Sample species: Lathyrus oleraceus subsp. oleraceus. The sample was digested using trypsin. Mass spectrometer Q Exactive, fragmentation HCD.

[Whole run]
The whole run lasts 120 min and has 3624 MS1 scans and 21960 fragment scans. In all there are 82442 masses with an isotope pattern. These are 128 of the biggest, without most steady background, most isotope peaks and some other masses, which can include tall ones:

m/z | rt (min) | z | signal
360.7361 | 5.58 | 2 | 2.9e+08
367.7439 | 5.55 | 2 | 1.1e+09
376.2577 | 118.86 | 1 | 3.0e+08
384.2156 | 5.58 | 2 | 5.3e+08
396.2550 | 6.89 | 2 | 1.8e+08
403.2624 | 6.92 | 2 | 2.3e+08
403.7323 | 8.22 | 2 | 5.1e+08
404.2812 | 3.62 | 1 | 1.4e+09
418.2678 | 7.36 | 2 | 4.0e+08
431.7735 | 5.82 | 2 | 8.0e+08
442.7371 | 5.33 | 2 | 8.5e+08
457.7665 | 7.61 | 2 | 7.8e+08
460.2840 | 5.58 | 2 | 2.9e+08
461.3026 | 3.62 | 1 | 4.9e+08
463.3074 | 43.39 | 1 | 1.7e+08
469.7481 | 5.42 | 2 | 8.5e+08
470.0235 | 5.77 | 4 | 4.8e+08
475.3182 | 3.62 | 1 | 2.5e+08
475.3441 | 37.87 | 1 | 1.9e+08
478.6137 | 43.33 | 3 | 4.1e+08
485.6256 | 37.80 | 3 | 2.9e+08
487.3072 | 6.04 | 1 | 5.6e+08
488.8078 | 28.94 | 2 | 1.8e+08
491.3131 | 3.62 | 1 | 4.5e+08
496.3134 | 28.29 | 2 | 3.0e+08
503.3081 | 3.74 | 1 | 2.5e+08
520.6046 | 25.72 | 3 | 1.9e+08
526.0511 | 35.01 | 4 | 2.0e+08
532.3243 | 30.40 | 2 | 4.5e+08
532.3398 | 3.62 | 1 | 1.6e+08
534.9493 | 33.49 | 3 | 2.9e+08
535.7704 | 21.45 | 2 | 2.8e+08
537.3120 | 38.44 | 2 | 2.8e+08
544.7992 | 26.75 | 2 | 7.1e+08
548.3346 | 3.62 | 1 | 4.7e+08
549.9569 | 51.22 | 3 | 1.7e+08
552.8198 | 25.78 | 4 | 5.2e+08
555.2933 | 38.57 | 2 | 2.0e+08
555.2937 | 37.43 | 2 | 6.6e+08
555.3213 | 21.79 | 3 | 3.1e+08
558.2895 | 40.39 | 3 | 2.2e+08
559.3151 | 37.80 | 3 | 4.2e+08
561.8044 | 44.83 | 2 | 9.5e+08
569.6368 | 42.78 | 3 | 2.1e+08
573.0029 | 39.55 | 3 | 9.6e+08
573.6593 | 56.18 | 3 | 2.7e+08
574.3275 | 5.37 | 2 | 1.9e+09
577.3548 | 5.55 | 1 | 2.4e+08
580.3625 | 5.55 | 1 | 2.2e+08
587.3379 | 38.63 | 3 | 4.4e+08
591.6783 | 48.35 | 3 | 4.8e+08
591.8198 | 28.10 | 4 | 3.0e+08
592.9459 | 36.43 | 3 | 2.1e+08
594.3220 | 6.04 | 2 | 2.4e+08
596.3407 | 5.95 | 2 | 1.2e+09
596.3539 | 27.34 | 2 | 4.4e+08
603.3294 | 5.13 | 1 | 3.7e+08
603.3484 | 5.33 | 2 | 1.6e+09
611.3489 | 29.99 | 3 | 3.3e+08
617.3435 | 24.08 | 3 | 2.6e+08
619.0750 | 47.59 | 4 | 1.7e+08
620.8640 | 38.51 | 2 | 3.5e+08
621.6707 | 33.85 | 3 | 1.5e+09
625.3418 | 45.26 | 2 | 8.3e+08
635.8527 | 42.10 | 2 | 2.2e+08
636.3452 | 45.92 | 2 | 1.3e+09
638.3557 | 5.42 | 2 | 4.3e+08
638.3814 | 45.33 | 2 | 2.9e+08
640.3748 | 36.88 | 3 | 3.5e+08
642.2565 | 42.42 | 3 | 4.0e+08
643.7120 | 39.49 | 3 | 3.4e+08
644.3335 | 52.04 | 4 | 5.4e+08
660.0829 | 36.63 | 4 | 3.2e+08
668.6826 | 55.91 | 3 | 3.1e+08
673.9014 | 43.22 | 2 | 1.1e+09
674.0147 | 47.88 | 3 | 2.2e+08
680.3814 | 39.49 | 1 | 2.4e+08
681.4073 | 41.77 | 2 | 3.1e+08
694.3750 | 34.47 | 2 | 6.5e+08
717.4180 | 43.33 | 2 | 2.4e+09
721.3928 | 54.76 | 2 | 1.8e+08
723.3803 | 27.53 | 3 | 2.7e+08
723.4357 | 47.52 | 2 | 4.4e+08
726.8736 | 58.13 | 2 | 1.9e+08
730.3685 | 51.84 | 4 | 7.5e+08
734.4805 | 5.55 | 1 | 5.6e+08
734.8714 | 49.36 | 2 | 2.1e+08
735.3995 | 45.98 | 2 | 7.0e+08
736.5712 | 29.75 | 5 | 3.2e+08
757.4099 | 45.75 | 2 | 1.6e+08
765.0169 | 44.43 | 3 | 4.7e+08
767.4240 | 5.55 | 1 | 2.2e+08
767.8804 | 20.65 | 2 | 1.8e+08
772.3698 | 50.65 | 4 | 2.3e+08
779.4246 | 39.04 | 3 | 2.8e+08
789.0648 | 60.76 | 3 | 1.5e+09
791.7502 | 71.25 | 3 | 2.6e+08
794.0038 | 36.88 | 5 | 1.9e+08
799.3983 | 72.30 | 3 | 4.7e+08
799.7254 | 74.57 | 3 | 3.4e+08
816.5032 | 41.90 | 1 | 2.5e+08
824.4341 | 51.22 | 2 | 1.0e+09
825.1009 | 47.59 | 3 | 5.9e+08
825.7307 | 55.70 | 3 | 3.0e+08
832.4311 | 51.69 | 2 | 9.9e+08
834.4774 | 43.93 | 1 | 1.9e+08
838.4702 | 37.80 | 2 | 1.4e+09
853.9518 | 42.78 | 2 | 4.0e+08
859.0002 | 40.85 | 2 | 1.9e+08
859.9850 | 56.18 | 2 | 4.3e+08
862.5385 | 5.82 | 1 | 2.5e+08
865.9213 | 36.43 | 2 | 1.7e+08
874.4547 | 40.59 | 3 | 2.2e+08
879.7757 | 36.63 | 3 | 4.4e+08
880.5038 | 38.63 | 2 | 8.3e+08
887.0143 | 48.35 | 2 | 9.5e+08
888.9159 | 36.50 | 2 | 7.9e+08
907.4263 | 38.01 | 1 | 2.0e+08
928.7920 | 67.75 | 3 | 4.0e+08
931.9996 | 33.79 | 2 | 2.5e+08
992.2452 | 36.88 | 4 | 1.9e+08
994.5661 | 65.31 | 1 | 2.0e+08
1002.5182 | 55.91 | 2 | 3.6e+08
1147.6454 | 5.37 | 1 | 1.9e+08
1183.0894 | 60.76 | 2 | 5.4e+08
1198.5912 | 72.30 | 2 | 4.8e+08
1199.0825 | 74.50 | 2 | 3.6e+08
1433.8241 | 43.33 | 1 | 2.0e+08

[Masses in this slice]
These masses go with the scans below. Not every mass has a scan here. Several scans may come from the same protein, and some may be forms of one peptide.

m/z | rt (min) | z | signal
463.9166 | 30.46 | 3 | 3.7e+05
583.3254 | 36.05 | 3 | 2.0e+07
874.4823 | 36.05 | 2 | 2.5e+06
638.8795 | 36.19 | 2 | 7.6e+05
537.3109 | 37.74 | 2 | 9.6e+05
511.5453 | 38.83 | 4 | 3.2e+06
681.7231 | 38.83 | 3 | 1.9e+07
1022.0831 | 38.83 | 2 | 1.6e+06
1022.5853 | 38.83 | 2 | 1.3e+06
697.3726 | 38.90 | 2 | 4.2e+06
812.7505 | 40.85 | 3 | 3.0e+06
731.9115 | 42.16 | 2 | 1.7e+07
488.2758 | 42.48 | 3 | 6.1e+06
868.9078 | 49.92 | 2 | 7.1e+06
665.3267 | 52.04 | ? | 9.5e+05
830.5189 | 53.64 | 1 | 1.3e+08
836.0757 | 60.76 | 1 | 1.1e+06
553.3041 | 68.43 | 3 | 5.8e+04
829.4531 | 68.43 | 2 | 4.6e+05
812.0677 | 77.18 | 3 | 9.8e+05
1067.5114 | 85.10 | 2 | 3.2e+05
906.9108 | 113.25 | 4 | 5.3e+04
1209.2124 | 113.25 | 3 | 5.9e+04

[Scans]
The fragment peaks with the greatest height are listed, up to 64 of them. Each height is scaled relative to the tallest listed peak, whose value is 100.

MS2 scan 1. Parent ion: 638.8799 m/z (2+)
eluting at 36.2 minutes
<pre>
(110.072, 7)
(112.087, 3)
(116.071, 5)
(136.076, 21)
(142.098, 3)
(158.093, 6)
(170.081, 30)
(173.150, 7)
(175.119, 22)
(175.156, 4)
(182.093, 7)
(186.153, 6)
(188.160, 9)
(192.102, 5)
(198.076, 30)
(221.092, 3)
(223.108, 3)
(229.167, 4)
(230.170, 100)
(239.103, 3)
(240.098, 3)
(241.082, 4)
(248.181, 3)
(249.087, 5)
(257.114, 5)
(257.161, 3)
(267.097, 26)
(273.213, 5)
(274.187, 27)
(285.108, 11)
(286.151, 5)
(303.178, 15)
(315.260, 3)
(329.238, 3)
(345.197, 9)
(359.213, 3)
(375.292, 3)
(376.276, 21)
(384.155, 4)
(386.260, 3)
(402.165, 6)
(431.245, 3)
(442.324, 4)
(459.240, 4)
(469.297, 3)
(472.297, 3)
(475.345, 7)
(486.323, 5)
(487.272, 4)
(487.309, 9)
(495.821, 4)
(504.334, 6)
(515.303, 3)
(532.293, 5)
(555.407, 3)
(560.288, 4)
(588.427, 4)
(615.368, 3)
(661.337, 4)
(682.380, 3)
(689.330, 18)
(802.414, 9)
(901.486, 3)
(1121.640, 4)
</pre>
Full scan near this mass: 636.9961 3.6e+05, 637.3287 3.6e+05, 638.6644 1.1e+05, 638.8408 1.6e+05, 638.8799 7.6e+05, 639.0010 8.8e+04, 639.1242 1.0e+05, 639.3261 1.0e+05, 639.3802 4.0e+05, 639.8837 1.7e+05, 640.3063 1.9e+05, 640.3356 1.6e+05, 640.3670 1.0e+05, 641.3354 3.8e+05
Explained peaks: y1 at 376.276, y2 at 475.345, y3 at 588.427, b1 at 345.197, b2 at 459.240, b3 at 560.288, b4 at 689.330, b5 at 802.414, b6 at 901.486, a2 at 431.245, a3 at 532.293, a4 at 661.337, whole tag at 230.170
Candidate sequences:
1) (+229.16)-DNTEIVK(+229.16) | 80%
Source protein: Insulin-degrading enzyme-like 1 (KIW84_032490, A0A9D4XV03), if the peptide is right

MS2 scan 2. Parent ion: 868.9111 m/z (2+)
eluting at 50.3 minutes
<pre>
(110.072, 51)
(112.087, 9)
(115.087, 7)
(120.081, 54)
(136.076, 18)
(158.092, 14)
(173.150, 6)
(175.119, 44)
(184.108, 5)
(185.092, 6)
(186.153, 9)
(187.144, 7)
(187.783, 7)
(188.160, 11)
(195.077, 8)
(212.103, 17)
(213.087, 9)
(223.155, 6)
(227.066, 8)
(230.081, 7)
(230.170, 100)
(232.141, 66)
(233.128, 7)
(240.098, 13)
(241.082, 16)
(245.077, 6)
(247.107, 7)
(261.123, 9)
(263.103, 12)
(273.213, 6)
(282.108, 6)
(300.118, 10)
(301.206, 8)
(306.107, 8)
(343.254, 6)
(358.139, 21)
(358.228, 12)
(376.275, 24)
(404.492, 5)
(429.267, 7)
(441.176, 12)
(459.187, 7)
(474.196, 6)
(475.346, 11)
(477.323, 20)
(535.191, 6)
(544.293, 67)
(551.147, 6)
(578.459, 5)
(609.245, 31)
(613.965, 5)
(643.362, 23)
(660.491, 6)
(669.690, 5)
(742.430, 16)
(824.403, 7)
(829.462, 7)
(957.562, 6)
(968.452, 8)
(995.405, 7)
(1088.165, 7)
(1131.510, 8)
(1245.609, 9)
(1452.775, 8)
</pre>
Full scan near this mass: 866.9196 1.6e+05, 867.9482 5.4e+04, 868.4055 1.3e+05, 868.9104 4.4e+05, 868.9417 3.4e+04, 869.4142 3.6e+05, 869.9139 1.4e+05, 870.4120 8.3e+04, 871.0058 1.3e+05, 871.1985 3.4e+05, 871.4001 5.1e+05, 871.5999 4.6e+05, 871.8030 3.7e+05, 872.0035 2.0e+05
Explained peaks: y1 at 175.119, y2 at 232.141, y5 at 609.245, b1 at 301.206, b2 at 358.228, b3 at 429.267, b4 at 544.293, b5 at 643.362, b6 at 742.430, b7 at 829.462, y1-NH3 at 158.092, a1 at 273.213, int PSD-H2O at 282.108, int PSD at 300.118, immonium R-NH3 at 112.087, whole tag at 230.170
Candidate sequences:
1) (+229.16)-AGADVVSPSDMMDGR | 99%
Source protein: Delta-aminolevulinic acid dehydratase, chloroplastic (HEMB, P30124)

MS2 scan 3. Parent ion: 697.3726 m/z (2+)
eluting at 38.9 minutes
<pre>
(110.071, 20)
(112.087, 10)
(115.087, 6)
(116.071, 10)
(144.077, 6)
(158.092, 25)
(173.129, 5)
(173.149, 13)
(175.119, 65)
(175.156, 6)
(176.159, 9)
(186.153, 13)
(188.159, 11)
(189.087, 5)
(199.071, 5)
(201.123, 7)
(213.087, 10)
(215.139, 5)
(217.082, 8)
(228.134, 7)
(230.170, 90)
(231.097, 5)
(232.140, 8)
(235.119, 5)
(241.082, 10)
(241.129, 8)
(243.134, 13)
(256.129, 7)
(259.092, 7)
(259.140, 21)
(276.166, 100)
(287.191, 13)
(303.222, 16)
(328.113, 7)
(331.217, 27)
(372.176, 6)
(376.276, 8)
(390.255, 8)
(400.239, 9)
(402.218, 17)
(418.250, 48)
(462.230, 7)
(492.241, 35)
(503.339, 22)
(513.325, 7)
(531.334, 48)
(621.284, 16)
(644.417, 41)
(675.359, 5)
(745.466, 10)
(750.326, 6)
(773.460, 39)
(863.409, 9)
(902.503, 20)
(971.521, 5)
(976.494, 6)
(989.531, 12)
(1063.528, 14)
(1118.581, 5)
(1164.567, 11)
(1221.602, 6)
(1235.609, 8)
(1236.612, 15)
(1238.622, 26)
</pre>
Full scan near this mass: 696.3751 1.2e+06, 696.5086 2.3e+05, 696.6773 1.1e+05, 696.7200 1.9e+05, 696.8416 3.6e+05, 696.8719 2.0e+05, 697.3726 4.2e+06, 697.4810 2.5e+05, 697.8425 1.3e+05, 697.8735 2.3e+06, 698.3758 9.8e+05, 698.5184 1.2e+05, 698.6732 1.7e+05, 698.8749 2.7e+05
Explained peaks: y1 at 175.119, y2 at 276.166, y4 at 492.241, y5 at 621.284, y6 at 750.326, y7 at 863.409, y8 at 976.494, y9 at 1063.528, b1 at 331.217, b2 at 418.250, b3 at 531.334, b4 at 644.417, b5 at 773.460, b6 at 902.503, b7 at 989.531, b8 at 1118.581, y1-NH3 at 158.092, y2-NH3 at 259.140, b2-H2O at 400.239, b3-H2O at 513.325, b7-H2O at 971.521, a1 at 303.222, a2 at 390.255, a3 at 503.339, a5 at 745.466, int SI-CO at 173.129, int ES-CO at 189.087, int ES-H2O at 199.071, int SI at 201.123, int ET-H2O at 213.087, int LE-CO at 215.139, int ES at 217.082, int ET at 231.097, int EE-H2O at 241.082, int LE at 243.134, int EE at 259.092, int LEE at 372.176, immonium R-NH3 at 112.087, whole tag at 230.170
Candidate sequences:
1) (+229.16)-TSILEESETR | 99%
Source protein: Uncharacterized protein (KIW84_010468, A0A9D5BE63)

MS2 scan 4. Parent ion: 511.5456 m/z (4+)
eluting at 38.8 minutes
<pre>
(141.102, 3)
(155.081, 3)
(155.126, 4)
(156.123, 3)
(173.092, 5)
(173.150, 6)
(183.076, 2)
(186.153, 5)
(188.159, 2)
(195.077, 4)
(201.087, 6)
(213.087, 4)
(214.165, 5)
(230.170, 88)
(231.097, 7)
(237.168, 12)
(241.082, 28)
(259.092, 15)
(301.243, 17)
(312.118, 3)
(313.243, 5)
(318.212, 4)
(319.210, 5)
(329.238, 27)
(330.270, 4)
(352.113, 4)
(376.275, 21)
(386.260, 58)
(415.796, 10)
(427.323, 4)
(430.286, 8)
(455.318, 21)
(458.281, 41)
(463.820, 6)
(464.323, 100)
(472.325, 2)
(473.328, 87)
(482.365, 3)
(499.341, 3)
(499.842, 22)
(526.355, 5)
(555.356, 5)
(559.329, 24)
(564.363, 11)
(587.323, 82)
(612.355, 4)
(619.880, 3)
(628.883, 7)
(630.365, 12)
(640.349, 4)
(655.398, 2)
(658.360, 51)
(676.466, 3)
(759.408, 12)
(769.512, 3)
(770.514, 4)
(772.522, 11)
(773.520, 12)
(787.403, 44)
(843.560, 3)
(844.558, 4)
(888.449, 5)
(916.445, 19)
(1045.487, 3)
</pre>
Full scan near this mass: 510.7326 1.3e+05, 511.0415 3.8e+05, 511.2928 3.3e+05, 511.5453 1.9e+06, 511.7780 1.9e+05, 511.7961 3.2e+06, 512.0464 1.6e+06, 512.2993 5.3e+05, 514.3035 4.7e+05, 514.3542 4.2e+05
Explained peaks: y1 at 376.275, y2 at 473.328, y2²⁺ at 237.168, y3²⁺ at 415.796, y4²⁺ at 464.323, y5²⁺ at 499.842, y6²⁺ at 564.363, y7²⁺ at 628.883, b1 at 329.238, b2 at 458.281, b3 at 587.323, b4 at 658.360, b5 at 787.403, b6 at 916.445, b7 at 1045.487, y2-H2O at 455.318, y6-H2O²⁺ at 555.356, y7-H2O²⁺ at 619.880, b4-H2O at 640.349, a1 at 301.243, a2 at 430.286, a3 at 559.329, a4 at 630.365, a5 at 759.408, a6 at 888.449, int EA-CO at 173.092, int EA-H2O at 183.076, int EA at 201.087, int EE-CO at 231.097, int EE-H2O at 241.082, int EE at 259.092, int APK(+229.16) at 526.355, int EAPK(+229.16) at 655.398, whole tag at 230.170
Candidate sequences:
1) (+229.16)-VEEAEEEAPK(+229.16)PK(+229.16) | 99%
Source protein: Elongation factor 1-gamma (KIW84_015908, A0A9D5BRZ7)

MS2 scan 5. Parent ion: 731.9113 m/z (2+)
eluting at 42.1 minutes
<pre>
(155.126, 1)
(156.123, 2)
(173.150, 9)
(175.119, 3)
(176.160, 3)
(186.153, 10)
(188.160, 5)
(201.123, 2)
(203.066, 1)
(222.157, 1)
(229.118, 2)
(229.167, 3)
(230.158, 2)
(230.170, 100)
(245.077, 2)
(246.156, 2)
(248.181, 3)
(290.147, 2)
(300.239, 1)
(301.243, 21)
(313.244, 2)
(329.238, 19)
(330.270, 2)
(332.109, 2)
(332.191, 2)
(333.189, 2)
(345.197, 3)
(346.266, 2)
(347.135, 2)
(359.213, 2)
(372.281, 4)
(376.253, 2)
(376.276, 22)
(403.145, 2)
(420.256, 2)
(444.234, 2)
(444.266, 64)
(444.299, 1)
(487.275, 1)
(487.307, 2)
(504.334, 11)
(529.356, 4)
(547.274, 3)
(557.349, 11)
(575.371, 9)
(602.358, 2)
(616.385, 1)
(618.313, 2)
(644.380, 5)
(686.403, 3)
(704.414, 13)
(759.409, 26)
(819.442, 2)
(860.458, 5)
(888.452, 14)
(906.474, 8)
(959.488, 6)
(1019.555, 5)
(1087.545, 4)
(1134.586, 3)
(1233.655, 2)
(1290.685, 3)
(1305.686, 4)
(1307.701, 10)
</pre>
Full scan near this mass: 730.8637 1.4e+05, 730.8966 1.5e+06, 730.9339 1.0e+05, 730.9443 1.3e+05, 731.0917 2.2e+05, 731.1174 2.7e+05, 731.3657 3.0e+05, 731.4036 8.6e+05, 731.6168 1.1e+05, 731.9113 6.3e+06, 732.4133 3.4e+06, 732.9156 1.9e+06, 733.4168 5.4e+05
Explained peaks: y1 at 376.276, y2 at 504.334, y3 at 575.371, y4 at 704.414, y5 at 819.442, y6 at 906.474, y7 at 1019.555, y8 at 1134.586, b1 at 329.238, b2 at 444.266, b3 at 557.349, b4 at 644.380, b5 at 759.409, b6 at 888.452, b7 at 959.488, b8 at 1087.545, y2-NH3 at 487.307, y4-H2O at 686.403, a1 at 301.243, a3 at 529.356, a4 at 616.385, a6 at 860.458, int IS at 201.123, int SD at 203.066, int DI at 229.118, int DE at 245.077, int SDE at 332.109, int SDEA at 403.145, whole tag at 230.170
Candidate sequences:
1) (+229.16)-VDISDEAQK(+229.16) | 99%
Source protein: Elongation factor 1-gamma (KIW84_015908, A0A9D5BRZ7)

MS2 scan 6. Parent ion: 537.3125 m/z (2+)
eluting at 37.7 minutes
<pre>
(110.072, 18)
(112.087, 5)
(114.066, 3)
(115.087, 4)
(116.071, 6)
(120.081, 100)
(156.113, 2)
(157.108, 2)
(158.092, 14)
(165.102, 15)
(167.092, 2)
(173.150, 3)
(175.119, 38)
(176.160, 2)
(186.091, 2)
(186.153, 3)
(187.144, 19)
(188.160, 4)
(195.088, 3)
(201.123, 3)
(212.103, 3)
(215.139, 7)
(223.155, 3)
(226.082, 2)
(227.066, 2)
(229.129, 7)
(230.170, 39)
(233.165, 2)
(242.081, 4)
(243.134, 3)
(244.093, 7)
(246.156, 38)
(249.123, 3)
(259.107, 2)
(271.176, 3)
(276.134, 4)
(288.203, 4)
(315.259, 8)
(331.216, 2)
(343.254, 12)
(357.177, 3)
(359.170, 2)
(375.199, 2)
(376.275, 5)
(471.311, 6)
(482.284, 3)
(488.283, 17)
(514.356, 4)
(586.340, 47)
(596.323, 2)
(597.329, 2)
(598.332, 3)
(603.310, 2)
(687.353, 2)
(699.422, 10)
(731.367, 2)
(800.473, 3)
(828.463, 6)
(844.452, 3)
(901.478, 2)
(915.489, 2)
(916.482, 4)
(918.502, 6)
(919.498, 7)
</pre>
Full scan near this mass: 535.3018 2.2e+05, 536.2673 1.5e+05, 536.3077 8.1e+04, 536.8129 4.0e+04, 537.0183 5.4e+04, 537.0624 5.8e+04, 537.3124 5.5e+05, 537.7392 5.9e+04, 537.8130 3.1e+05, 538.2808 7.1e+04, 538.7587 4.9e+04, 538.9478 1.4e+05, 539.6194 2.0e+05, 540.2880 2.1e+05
Explained peaks: y1 at 175.119, y2 at 246.156, y3 at 375.199, y4 at 488.283, y5 at 603.310, y6 at 731.367, b1 at 343.254, b2 at 471.311, b3 at 586.340, b4 at 699.422, b5 at 828.463, y1-H2O at 157.108, y1-NH3 at 158.092, y2-NH3 at 229.129, a1 at 315.259, a5 at 800.473, int QDI at 357.177, immonium R-NH3 at 112.087, whole tag at 230.170
Candidate sequences:
1) (+229.16)-LQDIEAR | 99%
Source protein: Histidinol dehydrogenase, chloroplastic (KIW84_014580, A0A9D5BNL5)

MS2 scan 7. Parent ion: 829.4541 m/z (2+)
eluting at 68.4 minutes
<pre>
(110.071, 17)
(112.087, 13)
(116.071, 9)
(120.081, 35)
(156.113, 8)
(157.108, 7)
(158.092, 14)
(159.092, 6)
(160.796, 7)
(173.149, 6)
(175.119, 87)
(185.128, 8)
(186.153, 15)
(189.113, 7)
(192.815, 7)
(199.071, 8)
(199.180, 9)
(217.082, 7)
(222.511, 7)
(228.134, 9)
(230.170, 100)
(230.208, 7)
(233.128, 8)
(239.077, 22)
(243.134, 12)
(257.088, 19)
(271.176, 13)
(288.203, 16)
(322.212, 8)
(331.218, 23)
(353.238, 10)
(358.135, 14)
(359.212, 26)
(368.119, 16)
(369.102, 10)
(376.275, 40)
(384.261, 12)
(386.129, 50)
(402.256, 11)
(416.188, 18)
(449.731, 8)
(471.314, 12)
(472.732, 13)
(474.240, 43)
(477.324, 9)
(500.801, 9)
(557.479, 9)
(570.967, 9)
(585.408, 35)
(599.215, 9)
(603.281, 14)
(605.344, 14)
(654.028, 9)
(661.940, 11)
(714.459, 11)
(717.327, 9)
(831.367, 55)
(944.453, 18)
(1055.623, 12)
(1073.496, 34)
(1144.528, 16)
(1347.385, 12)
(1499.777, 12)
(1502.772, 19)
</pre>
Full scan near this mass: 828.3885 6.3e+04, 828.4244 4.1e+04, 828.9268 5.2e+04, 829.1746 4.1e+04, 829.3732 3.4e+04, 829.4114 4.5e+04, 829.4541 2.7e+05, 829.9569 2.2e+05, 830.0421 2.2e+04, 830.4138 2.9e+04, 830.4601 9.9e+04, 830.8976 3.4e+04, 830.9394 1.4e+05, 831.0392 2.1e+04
Explained peaks: y1 at 175.119, y2 at 288.203, y5 at 585.408, y9 at 1055.623, b1 at 359.212, b2 at 474.240, b3 at 603.281, b4 at 717.327, b5 at 831.367, b6 at 944.453, b7 at 1073.496, b8 at 1144.528, y1-H2O at 157.108, y1-NH3 at 158.092, y2-NH3 at 271.176, y3-NH3 at 384.261, a1 at 331.218, int ENN at 358.135, immonium R-NH3 at 112.087, whole tag at 230.170
Candidate sequences:
1) (+229.16)-EDENNLEALLLR | 99%
Source protein: DnaJ sub C member 3 (KIW84_031668, A0A9D4XVX4)

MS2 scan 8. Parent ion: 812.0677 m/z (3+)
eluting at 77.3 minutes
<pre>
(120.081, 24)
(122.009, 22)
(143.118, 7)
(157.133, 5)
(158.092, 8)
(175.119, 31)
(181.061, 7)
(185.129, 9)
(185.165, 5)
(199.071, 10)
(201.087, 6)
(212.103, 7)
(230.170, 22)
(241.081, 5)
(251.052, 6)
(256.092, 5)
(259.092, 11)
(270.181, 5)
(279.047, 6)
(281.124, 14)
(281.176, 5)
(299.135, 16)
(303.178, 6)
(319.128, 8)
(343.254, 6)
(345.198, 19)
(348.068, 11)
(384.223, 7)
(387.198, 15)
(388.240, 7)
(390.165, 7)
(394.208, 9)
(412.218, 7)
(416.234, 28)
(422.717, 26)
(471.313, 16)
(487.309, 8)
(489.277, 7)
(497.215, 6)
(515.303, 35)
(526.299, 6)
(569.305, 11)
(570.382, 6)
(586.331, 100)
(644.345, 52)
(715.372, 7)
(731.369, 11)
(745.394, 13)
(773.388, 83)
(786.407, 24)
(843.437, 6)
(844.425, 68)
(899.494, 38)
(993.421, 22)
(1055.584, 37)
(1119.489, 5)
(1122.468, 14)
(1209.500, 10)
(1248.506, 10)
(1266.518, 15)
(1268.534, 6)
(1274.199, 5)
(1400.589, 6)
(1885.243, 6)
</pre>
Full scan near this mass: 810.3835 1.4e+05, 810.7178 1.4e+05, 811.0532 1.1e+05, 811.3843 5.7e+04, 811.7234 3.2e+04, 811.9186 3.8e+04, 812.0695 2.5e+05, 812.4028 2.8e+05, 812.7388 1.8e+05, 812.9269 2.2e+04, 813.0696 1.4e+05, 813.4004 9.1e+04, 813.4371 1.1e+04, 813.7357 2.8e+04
Explained peaks: y1 at 175.119, y5 at 489.277, y6 at 586.331, y7 at 715.372, y8 at 786.407, y9 at 899.494, y11 at 1055.584, b1 at 345.198, b2 at 416.234, b3 at 515.303, b4 at 644.345, b5 at 773.388, b6 at 844.425, b7 at 993.421, b8 at 1122.468, b9 at 1209.500, b10 at 1266.518, y1-NH3 at 158.092, y6-NH3 at 569.305, b10-H2O at 1248.506, a2 at 388.240, a3 at 487.309, a5 at 745.394, int IA-CO at 157.133, int IA at 185.129, int EA at 201.087, int PGG at 212.103, int EE-H2O at 241.081, int C[+45.9877]E-CO at 251.052, int EE at 259.092, int IGV at 270.181, int C[+45.9877]E at 279.047, int PGGS at 299.135, int PGGSI at 412.218, whole tag at 230.170
Candidate sequences:
1) [+229.1629]-DAVEEAC[+45.9877]ESGIGVIAEPGGSIR | 90%
Source protein: MGS-like domain-containing protein (KIW84_056180, A0A9D5AKZ2)

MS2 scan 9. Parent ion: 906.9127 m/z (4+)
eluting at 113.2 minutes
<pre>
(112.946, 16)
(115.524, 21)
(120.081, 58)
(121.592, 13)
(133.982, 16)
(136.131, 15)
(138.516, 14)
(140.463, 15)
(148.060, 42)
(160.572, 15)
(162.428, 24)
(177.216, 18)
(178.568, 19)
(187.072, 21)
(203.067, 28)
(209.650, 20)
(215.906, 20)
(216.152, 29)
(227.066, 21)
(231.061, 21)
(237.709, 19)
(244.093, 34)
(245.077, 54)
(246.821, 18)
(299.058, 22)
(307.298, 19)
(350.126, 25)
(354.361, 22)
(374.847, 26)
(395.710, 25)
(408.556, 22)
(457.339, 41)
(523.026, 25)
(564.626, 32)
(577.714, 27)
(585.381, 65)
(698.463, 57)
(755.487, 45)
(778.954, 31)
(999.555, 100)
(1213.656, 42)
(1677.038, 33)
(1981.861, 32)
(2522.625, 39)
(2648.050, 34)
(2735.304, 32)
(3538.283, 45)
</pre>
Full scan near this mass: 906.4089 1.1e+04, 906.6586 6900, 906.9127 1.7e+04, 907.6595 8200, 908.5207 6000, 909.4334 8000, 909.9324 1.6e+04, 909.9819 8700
Explained peaks: y1 at 148.060, b3 at 585.381, b4 at 698.463, b5 at 755.487, b7 at 999.555, b9 at 1213.656, y2-H2O at 245.077, int DAG at 244.093, immonium F at 120.081
Candidate sequences:
1) (+229.16)-LLELGEDVDQLLEGIGDDAGAAEGFEDEDDDE at M+2 | 60%
Source protein: Golgin candidate 6 (KIW84_011357, A0A9D5BEQ3), if the peptide is right

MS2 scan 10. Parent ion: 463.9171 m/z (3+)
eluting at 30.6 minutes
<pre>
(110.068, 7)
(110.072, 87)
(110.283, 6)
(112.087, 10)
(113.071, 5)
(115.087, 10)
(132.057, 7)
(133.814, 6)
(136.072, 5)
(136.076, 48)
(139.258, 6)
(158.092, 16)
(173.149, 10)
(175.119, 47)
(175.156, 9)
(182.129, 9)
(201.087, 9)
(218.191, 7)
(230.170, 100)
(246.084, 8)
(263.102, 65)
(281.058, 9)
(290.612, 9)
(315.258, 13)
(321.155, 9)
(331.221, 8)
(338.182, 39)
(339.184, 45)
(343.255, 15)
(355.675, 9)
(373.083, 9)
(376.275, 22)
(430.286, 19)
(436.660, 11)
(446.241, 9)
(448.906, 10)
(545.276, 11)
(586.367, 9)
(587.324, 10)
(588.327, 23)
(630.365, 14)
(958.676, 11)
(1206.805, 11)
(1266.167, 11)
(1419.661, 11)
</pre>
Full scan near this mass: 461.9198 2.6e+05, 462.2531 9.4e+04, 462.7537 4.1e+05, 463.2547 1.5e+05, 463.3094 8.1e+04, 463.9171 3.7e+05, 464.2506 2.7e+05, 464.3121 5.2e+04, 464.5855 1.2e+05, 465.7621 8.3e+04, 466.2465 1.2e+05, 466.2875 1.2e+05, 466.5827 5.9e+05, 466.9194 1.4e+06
Explained peaks: -
Candidate sequences: no reliable match

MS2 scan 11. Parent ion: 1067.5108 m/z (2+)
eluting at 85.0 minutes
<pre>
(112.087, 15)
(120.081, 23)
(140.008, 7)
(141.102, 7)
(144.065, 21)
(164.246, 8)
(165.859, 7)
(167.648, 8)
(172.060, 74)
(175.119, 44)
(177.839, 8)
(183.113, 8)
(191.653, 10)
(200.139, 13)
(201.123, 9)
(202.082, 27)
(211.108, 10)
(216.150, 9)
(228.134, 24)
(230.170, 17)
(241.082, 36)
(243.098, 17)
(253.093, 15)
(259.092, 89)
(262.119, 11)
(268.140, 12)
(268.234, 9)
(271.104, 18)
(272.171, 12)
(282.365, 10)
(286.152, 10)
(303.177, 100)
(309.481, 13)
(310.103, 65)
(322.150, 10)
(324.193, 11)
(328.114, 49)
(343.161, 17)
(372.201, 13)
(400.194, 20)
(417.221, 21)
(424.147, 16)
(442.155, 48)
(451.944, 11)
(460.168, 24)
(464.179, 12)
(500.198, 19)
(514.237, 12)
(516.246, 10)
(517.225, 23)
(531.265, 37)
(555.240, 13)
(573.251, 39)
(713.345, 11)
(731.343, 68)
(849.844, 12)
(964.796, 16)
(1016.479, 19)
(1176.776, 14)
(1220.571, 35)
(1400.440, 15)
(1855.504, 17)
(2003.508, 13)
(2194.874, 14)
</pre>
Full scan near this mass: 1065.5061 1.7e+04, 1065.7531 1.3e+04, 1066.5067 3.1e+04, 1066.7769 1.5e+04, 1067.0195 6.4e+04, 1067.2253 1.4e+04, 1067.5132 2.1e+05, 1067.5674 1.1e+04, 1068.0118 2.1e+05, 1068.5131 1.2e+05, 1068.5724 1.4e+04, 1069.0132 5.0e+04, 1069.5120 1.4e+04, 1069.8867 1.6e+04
Explained peaks: -
Candidate sequences: unassigned

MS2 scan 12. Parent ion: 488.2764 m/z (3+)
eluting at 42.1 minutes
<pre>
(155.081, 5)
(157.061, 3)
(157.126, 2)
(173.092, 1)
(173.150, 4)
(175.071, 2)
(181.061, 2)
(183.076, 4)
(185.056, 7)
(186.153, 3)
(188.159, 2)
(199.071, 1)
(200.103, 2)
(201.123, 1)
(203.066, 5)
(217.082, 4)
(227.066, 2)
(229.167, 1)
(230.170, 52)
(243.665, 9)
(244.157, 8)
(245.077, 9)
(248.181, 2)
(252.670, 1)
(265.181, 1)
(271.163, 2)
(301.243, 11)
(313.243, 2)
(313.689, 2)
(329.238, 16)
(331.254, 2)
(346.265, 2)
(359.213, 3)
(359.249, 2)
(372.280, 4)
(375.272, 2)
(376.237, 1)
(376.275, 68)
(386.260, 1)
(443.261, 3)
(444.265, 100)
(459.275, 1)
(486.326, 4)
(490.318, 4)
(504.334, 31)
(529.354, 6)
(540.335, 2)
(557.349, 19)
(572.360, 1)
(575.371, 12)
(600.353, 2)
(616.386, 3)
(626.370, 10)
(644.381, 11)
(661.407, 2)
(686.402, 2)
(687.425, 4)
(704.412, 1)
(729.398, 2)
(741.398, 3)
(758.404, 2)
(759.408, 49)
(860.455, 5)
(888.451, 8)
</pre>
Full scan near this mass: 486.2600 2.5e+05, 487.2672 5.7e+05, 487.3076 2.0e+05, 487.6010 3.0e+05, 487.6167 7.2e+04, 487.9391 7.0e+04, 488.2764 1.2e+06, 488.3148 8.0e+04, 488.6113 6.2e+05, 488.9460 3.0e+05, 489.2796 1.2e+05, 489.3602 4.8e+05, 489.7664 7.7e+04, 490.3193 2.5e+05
Same neutral mass as scan 5, in a different charge state and at about the same time. Shared peaks include that scan's b3, b4, b5, b6, y1, y2, y3 and y4.
Explained peaks: y1 at 376.275, y2 at 504.334, y2²⁺ at 252.670, y3 at 575.371, y4 at 704.412, b1 at 329.238, b2 at 444.265, b3 at 557.349, b4 at 644.381, b5 at 759.408, b6 at 888.451, y1-NH3 at 359.249, y2-H2O at 486.326, y2-NH3²⁺ at 244.157, y4-H2O at 686.402, b4-H2O at 626.370, b5-H2O at 741.398, a1 at 301.243, a3 at 529.354, a4 at 616.386, a6 at 860.455, int SD-CO at 175.071, int SD-H2O at 185.056, int AQ at 200.103, int IS at 201.123, int SD at 203.066, int DE-CO at 217.082, int DE-H2O at 227.066, int DE at 245.077, whole tag at 230.170
Candidate sequences:
1) (+229.16)-VDISDEAQK(+229.16) | 99%
Source protein: Elongation factor 1-gamma (KIW84_015908, A0A9D5BRZ7)

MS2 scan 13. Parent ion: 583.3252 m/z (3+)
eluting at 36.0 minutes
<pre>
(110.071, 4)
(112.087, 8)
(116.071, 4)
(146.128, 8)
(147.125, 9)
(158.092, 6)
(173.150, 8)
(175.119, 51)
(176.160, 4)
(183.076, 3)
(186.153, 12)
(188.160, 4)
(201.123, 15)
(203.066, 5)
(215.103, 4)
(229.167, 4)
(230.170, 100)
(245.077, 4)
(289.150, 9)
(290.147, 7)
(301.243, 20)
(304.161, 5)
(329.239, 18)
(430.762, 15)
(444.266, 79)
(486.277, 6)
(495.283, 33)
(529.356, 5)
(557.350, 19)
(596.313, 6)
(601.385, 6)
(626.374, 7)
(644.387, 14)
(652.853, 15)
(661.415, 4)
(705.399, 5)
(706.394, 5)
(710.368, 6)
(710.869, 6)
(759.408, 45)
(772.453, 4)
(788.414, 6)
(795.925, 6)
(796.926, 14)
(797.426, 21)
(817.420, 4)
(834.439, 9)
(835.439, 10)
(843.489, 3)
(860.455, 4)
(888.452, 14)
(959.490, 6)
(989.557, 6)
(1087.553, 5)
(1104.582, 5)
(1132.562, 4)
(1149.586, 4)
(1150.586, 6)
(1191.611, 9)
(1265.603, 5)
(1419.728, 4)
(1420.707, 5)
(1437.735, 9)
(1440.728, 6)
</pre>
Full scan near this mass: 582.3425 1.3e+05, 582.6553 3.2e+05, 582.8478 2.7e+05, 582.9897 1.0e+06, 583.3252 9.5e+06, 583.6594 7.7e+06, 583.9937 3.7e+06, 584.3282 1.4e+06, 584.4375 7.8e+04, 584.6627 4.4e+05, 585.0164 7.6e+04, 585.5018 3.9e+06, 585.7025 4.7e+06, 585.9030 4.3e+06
Against scan 5, the neutral mass is about 285.15 Da heavier. Shared peaks include that scan's b1, b2, b3, b4, b5, b6, b7 and b8. Shifted by that mass: that scan's y1 to 661.415 (y3 here), y4 to 989.557 (y6 here), y5 to 1104.582 (y7 here), y6 to 1191.611 (y8 here), y8 to 1419.728 (y10 here).
Explained peaks: y1 at 175.119, y2 at 304.161, y3 at 661.415, y5²⁺ at 430.762, y6 at 989.557, y6²⁺ at 495.283, y7 at 1104.582, y8 at 1191.611, y8²⁺ at 596.313, y9²⁺ at 652.853, y10 at 1419.728, y10²⁺ at 710.368, b1 at 329.239, b2 at 444.266, b3 at 557.350, b4 at 644.387, b5 at 759.408, b6 at 888.452, b7 at 959.490, b8 at 1087.553, y1-NH3 at 158.092, y4-NH3 at 772.453, y5-NH3 at 843.489, y6-H2O²⁺ at 486.277, b4-H2O at 626.374, a1 at 301.243, a3 at 529.356, a6 at 860.455, int IS at 201.123, int SD at 203.066, int DE at 245.077, immonium R-NH3 at 112.087, whole tag at 230.170, y10²⁺+i at 710.869
Candidate sequences:
1) (+229.16)-VDISDEAQK(+229.16)ER | 99%
Source protein: Elongation factor 1-gamma (KIW84_015908, A0A9D5BRZ7)

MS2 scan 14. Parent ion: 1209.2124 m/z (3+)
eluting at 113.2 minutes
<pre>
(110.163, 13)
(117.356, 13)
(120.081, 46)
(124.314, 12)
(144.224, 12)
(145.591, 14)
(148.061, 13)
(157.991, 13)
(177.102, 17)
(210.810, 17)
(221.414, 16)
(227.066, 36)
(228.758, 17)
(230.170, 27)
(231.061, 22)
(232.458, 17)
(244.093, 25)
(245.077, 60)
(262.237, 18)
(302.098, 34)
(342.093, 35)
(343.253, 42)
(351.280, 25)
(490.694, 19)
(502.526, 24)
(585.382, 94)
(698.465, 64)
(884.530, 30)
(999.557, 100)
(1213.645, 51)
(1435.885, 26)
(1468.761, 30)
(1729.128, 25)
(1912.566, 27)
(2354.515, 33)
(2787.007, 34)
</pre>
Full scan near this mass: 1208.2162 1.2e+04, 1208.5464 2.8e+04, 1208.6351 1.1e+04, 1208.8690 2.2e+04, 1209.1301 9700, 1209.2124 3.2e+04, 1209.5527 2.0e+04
Explained peaks: y1 at 148.061, b1 at 343.253, b3 at 585.382, b4 at 698.465, b6 at 884.530, b7 at 999.557, b9 at 1213.645, y2-H2O at 245.077, int DD at 231.061, int DQ at 244.093, int GED at 302.098, immonium F at 120.081, whole tag at 230.170
Candidate sequences:
1) (+229.16)-LLELGEDVDQLLEGIGDDAGAAEGFEDEDDDE at M+3 | 60%
Source protein: Golgin candidate 6 (KIW84_011357, A0A9D5BEQ3), if the peptide is right

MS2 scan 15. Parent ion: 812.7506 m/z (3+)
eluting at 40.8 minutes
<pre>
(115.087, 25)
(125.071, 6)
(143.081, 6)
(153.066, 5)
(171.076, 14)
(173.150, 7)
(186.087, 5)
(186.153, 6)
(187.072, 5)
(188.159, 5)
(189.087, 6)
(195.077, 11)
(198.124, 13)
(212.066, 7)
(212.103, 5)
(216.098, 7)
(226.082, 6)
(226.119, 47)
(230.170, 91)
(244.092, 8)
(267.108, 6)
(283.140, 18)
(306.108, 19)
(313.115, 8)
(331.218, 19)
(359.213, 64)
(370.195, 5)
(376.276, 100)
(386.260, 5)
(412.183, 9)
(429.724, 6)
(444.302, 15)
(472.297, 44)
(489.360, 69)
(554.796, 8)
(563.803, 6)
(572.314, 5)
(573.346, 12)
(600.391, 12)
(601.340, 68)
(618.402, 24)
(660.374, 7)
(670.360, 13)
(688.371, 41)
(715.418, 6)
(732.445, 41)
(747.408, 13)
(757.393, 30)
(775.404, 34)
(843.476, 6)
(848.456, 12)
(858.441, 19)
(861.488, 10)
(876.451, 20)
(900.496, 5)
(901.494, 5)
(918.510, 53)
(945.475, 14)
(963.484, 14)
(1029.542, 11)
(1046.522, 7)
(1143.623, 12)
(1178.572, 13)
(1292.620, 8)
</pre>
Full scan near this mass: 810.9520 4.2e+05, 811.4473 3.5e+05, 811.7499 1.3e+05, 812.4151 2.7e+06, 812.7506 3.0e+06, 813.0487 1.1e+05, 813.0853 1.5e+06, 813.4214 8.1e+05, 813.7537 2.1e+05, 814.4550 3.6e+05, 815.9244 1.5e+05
Explained peaks: y1 at 376.276, y2 at 489.360, y3 at 618.402, y4 at 732.445, y5 at 861.488, y6 at 918.510, y8 at 1143.623, y8²⁺ at 572.314, b1 at 359.213, b2 at 472.297, b3 at 601.340, b4 at 688.371, b5 at 775.404, b6 at 876.451, b7 at 963.484, b9 at 1178.572, b10 at 1292.620, y3-H2O at 600.391, y4-NH3 at 715.418, y5-H2O at 843.476, y6-H2O at 900.496, y7-NH3 at 1029.542, y8-NH3²⁺ at 563.803, b4-H2O at 670.360, b5-H2O at 757.393, b6-H2O at 858.441, b7-H2O at 945.475, b8-H2O at 1046.522, a1 at 331.218, a2 at 444.302, a3 at 573.346, a4 at 660.374, a5 at 747.408, a6 at 848.456, int ST-H2O at 171.076, int QG at 186.087, int GE at 187.072, int ST at 189.087, int PQ-CO at 198.124, int NP at 212.103, int TN at 216.098, int EN-H2O at 226.082, int PQ at 226.119, int EN at 244.092, int PQG at 283.140, int PQGE at 412.183, whole tag at 230.170, y6-H2O+i at 901.494
Candidate sequences:
1) (+229.16)-EIESSTSTNNPQGENELK(+229.16) at M+1 | 99%
Source protein: Uncharacterized protein (KIW84_010468, A0A9D5BE63)

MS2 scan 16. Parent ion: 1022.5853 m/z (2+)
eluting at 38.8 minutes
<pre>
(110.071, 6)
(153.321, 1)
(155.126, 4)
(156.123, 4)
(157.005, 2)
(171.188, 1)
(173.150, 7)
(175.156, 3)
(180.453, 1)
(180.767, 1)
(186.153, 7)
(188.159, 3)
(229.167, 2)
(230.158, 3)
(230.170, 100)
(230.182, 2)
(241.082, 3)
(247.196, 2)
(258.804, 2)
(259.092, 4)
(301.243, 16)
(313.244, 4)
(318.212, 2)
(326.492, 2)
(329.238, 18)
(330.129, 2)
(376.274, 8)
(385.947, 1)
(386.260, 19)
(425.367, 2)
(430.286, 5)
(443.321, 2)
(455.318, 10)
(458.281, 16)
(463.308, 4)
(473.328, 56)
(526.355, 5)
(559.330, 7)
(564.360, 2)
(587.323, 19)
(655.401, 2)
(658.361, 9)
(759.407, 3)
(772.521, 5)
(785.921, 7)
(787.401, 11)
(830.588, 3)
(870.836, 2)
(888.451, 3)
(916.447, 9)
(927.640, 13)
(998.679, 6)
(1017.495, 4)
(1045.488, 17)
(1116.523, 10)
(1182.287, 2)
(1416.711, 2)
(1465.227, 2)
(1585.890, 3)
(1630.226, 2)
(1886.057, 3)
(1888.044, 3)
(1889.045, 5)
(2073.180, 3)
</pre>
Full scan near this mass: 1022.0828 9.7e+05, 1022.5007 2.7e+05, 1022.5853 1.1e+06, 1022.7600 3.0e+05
Explained peaks: y1 at 376.274, y2 at 473.328, y3 at 830.588, y4 at 927.640, y5 at 998.679, y6²⁺ at 564.360, y10 at 1585.890, b1 at 329.238, b2 at 458.281, b3 at 587.323, b4 at 658.361, b5 at 787.401, b6 at 916.447, b7 at 1045.488, b8 at 1116.523, b10²⁺ at 785.921, y2-H2O at 455.318, a1 at 301.243, a2 at 430.286, a3 at 559.330, a5 at 759.407, a6 at 888.451, a7 at 1017.495, int EE-H2O at 241.082, int EE at 259.092, int EEA at 330.129, int APK(+229.16) at 526.355, int EAPK(+229.16) at 655.401, whole tag at 230.170
Candidate sequences:
1) (+229.16)-VEEAEEEAPK(+229.16)PK(+229.16) at M+1 | 99%
Source protein: Elongation factor 1-gamma (KIW84_015908, A0A9D5BRZ7)

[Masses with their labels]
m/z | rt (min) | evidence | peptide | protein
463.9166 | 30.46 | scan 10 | unlabelled | -
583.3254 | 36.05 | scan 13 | (+229.16)-VDISDEAQK(+229.16)ER | Elongation factor 1-gamma (A0A9D5BRZ7)
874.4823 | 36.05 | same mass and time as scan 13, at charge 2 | (+229.16)-VDISDEAQK(+229.16)ER | Elongation factor 1-gamma (A0A9D5BRZ7)
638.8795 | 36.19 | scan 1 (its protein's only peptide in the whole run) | (+229.16)-DNTEIVK(+229.16) (uncertain) | Insulin-degrading enzyme-like 1 (A0A9D4XV03), if the peptide is right (rests on one peptide)
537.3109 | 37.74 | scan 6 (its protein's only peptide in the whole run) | (+229.16)-LQDIEAR | Histidinol dehydrogenase, chloroplastic (A0A9D5BNL5) (rests on one peptide)
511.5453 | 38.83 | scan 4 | (+229.16)-VEEAEEEAPK(+229.16)PK(+229.16) | Elongation factor 1-gamma (A0A9D5BRZ7)
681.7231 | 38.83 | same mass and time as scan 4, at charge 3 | (+229.16)-VEEAEEEAPK(+229.16)PK(+229.16) | Elongation factor 1-gamma (A0A9D5BRZ7)
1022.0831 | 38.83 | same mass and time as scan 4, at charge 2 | (+229.16)-VEEAEEEAPK(+229.16)PK(+229.16) | Elongation factor 1-gamma (A0A9D5BRZ7)
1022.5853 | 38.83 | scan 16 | (+229.16)-VEEAEEEAPK(+229.16)PK(+229.16) at M+1 | Elongation factor 1-gamma (A0A9D5BRZ7)
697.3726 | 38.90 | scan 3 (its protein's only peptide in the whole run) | (+229.16)-TSILEESETR | Uncharacterized protein (A0A9D5BE63) (rests on one peptide)
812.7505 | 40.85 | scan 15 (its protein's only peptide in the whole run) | (+229.16)-EIESSTSTNNPQGENELK(+229.16) at M+1 | Uncharacterized protein (A0A9D5BE63) (rests on one peptide)
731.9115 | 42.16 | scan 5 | (+229.16)-VDISDEAQK(+229.16) | Elongation factor 1-gamma (A0A9D5BRZ7)
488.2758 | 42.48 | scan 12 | (+229.16)-VDISDEAQK(+229.16) | Elongation factor 1-gamma (A0A9D5BRZ7)
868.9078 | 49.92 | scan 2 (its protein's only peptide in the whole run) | (+229.16)-AGADVVSPSDMMDGR | HEMB (rests on one peptide)
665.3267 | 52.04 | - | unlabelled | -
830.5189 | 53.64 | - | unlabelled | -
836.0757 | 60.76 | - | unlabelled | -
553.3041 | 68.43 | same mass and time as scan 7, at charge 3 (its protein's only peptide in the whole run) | (+229.16)-EDENNLEALLLR | DnaJ sub C member 3 (A0A9D4XVX4) (rests on one peptide)
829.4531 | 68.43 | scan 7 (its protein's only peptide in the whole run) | (+229.16)-EDENNLEALLLR | DnaJ sub C member 3 (A0A9D4XVX4) (rests on one peptide)
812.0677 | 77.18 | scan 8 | [+229.1629]-DAVEEAC[+45.9877]ESGIGVIAEPGGSIR | MGS-like domain-containing protein (A0A9D5AKZ2)
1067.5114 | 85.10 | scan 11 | unlabelled | -
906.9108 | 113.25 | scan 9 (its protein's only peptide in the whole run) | (+229.16)-LLELGEDVDQLLEGIGDDAGAAEGFEDEDDDE at M+2 (uncertain) | Golgin candidate 6 (A0A9D5BEQ3), if the peptide is right (rests on one peptide)
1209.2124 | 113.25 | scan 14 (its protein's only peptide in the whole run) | (+229.16)-LLELGEDVDQLLEGIGDDAGAAEGFEDEDDDE at M+3 (uncertain) | Golgin candidate 6 (A0A9D5BEQ3), if the peptide is right (rests on one peptide)

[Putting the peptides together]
- Scans 3 and 15: 2 peptides of Uncharacterized protein (KIW84_010468, A0A9D5BE63). These scans cover residues 16-33 and 381-390 of its 458 residues.
- Scans 4, 5, 12, 13 and 16: 3 peptides of Elongation factor 1-gamma (KIW84_015908, A0A9D5BRZ7). These scans cover residues 244-255 and 383-393 of its 416 residues.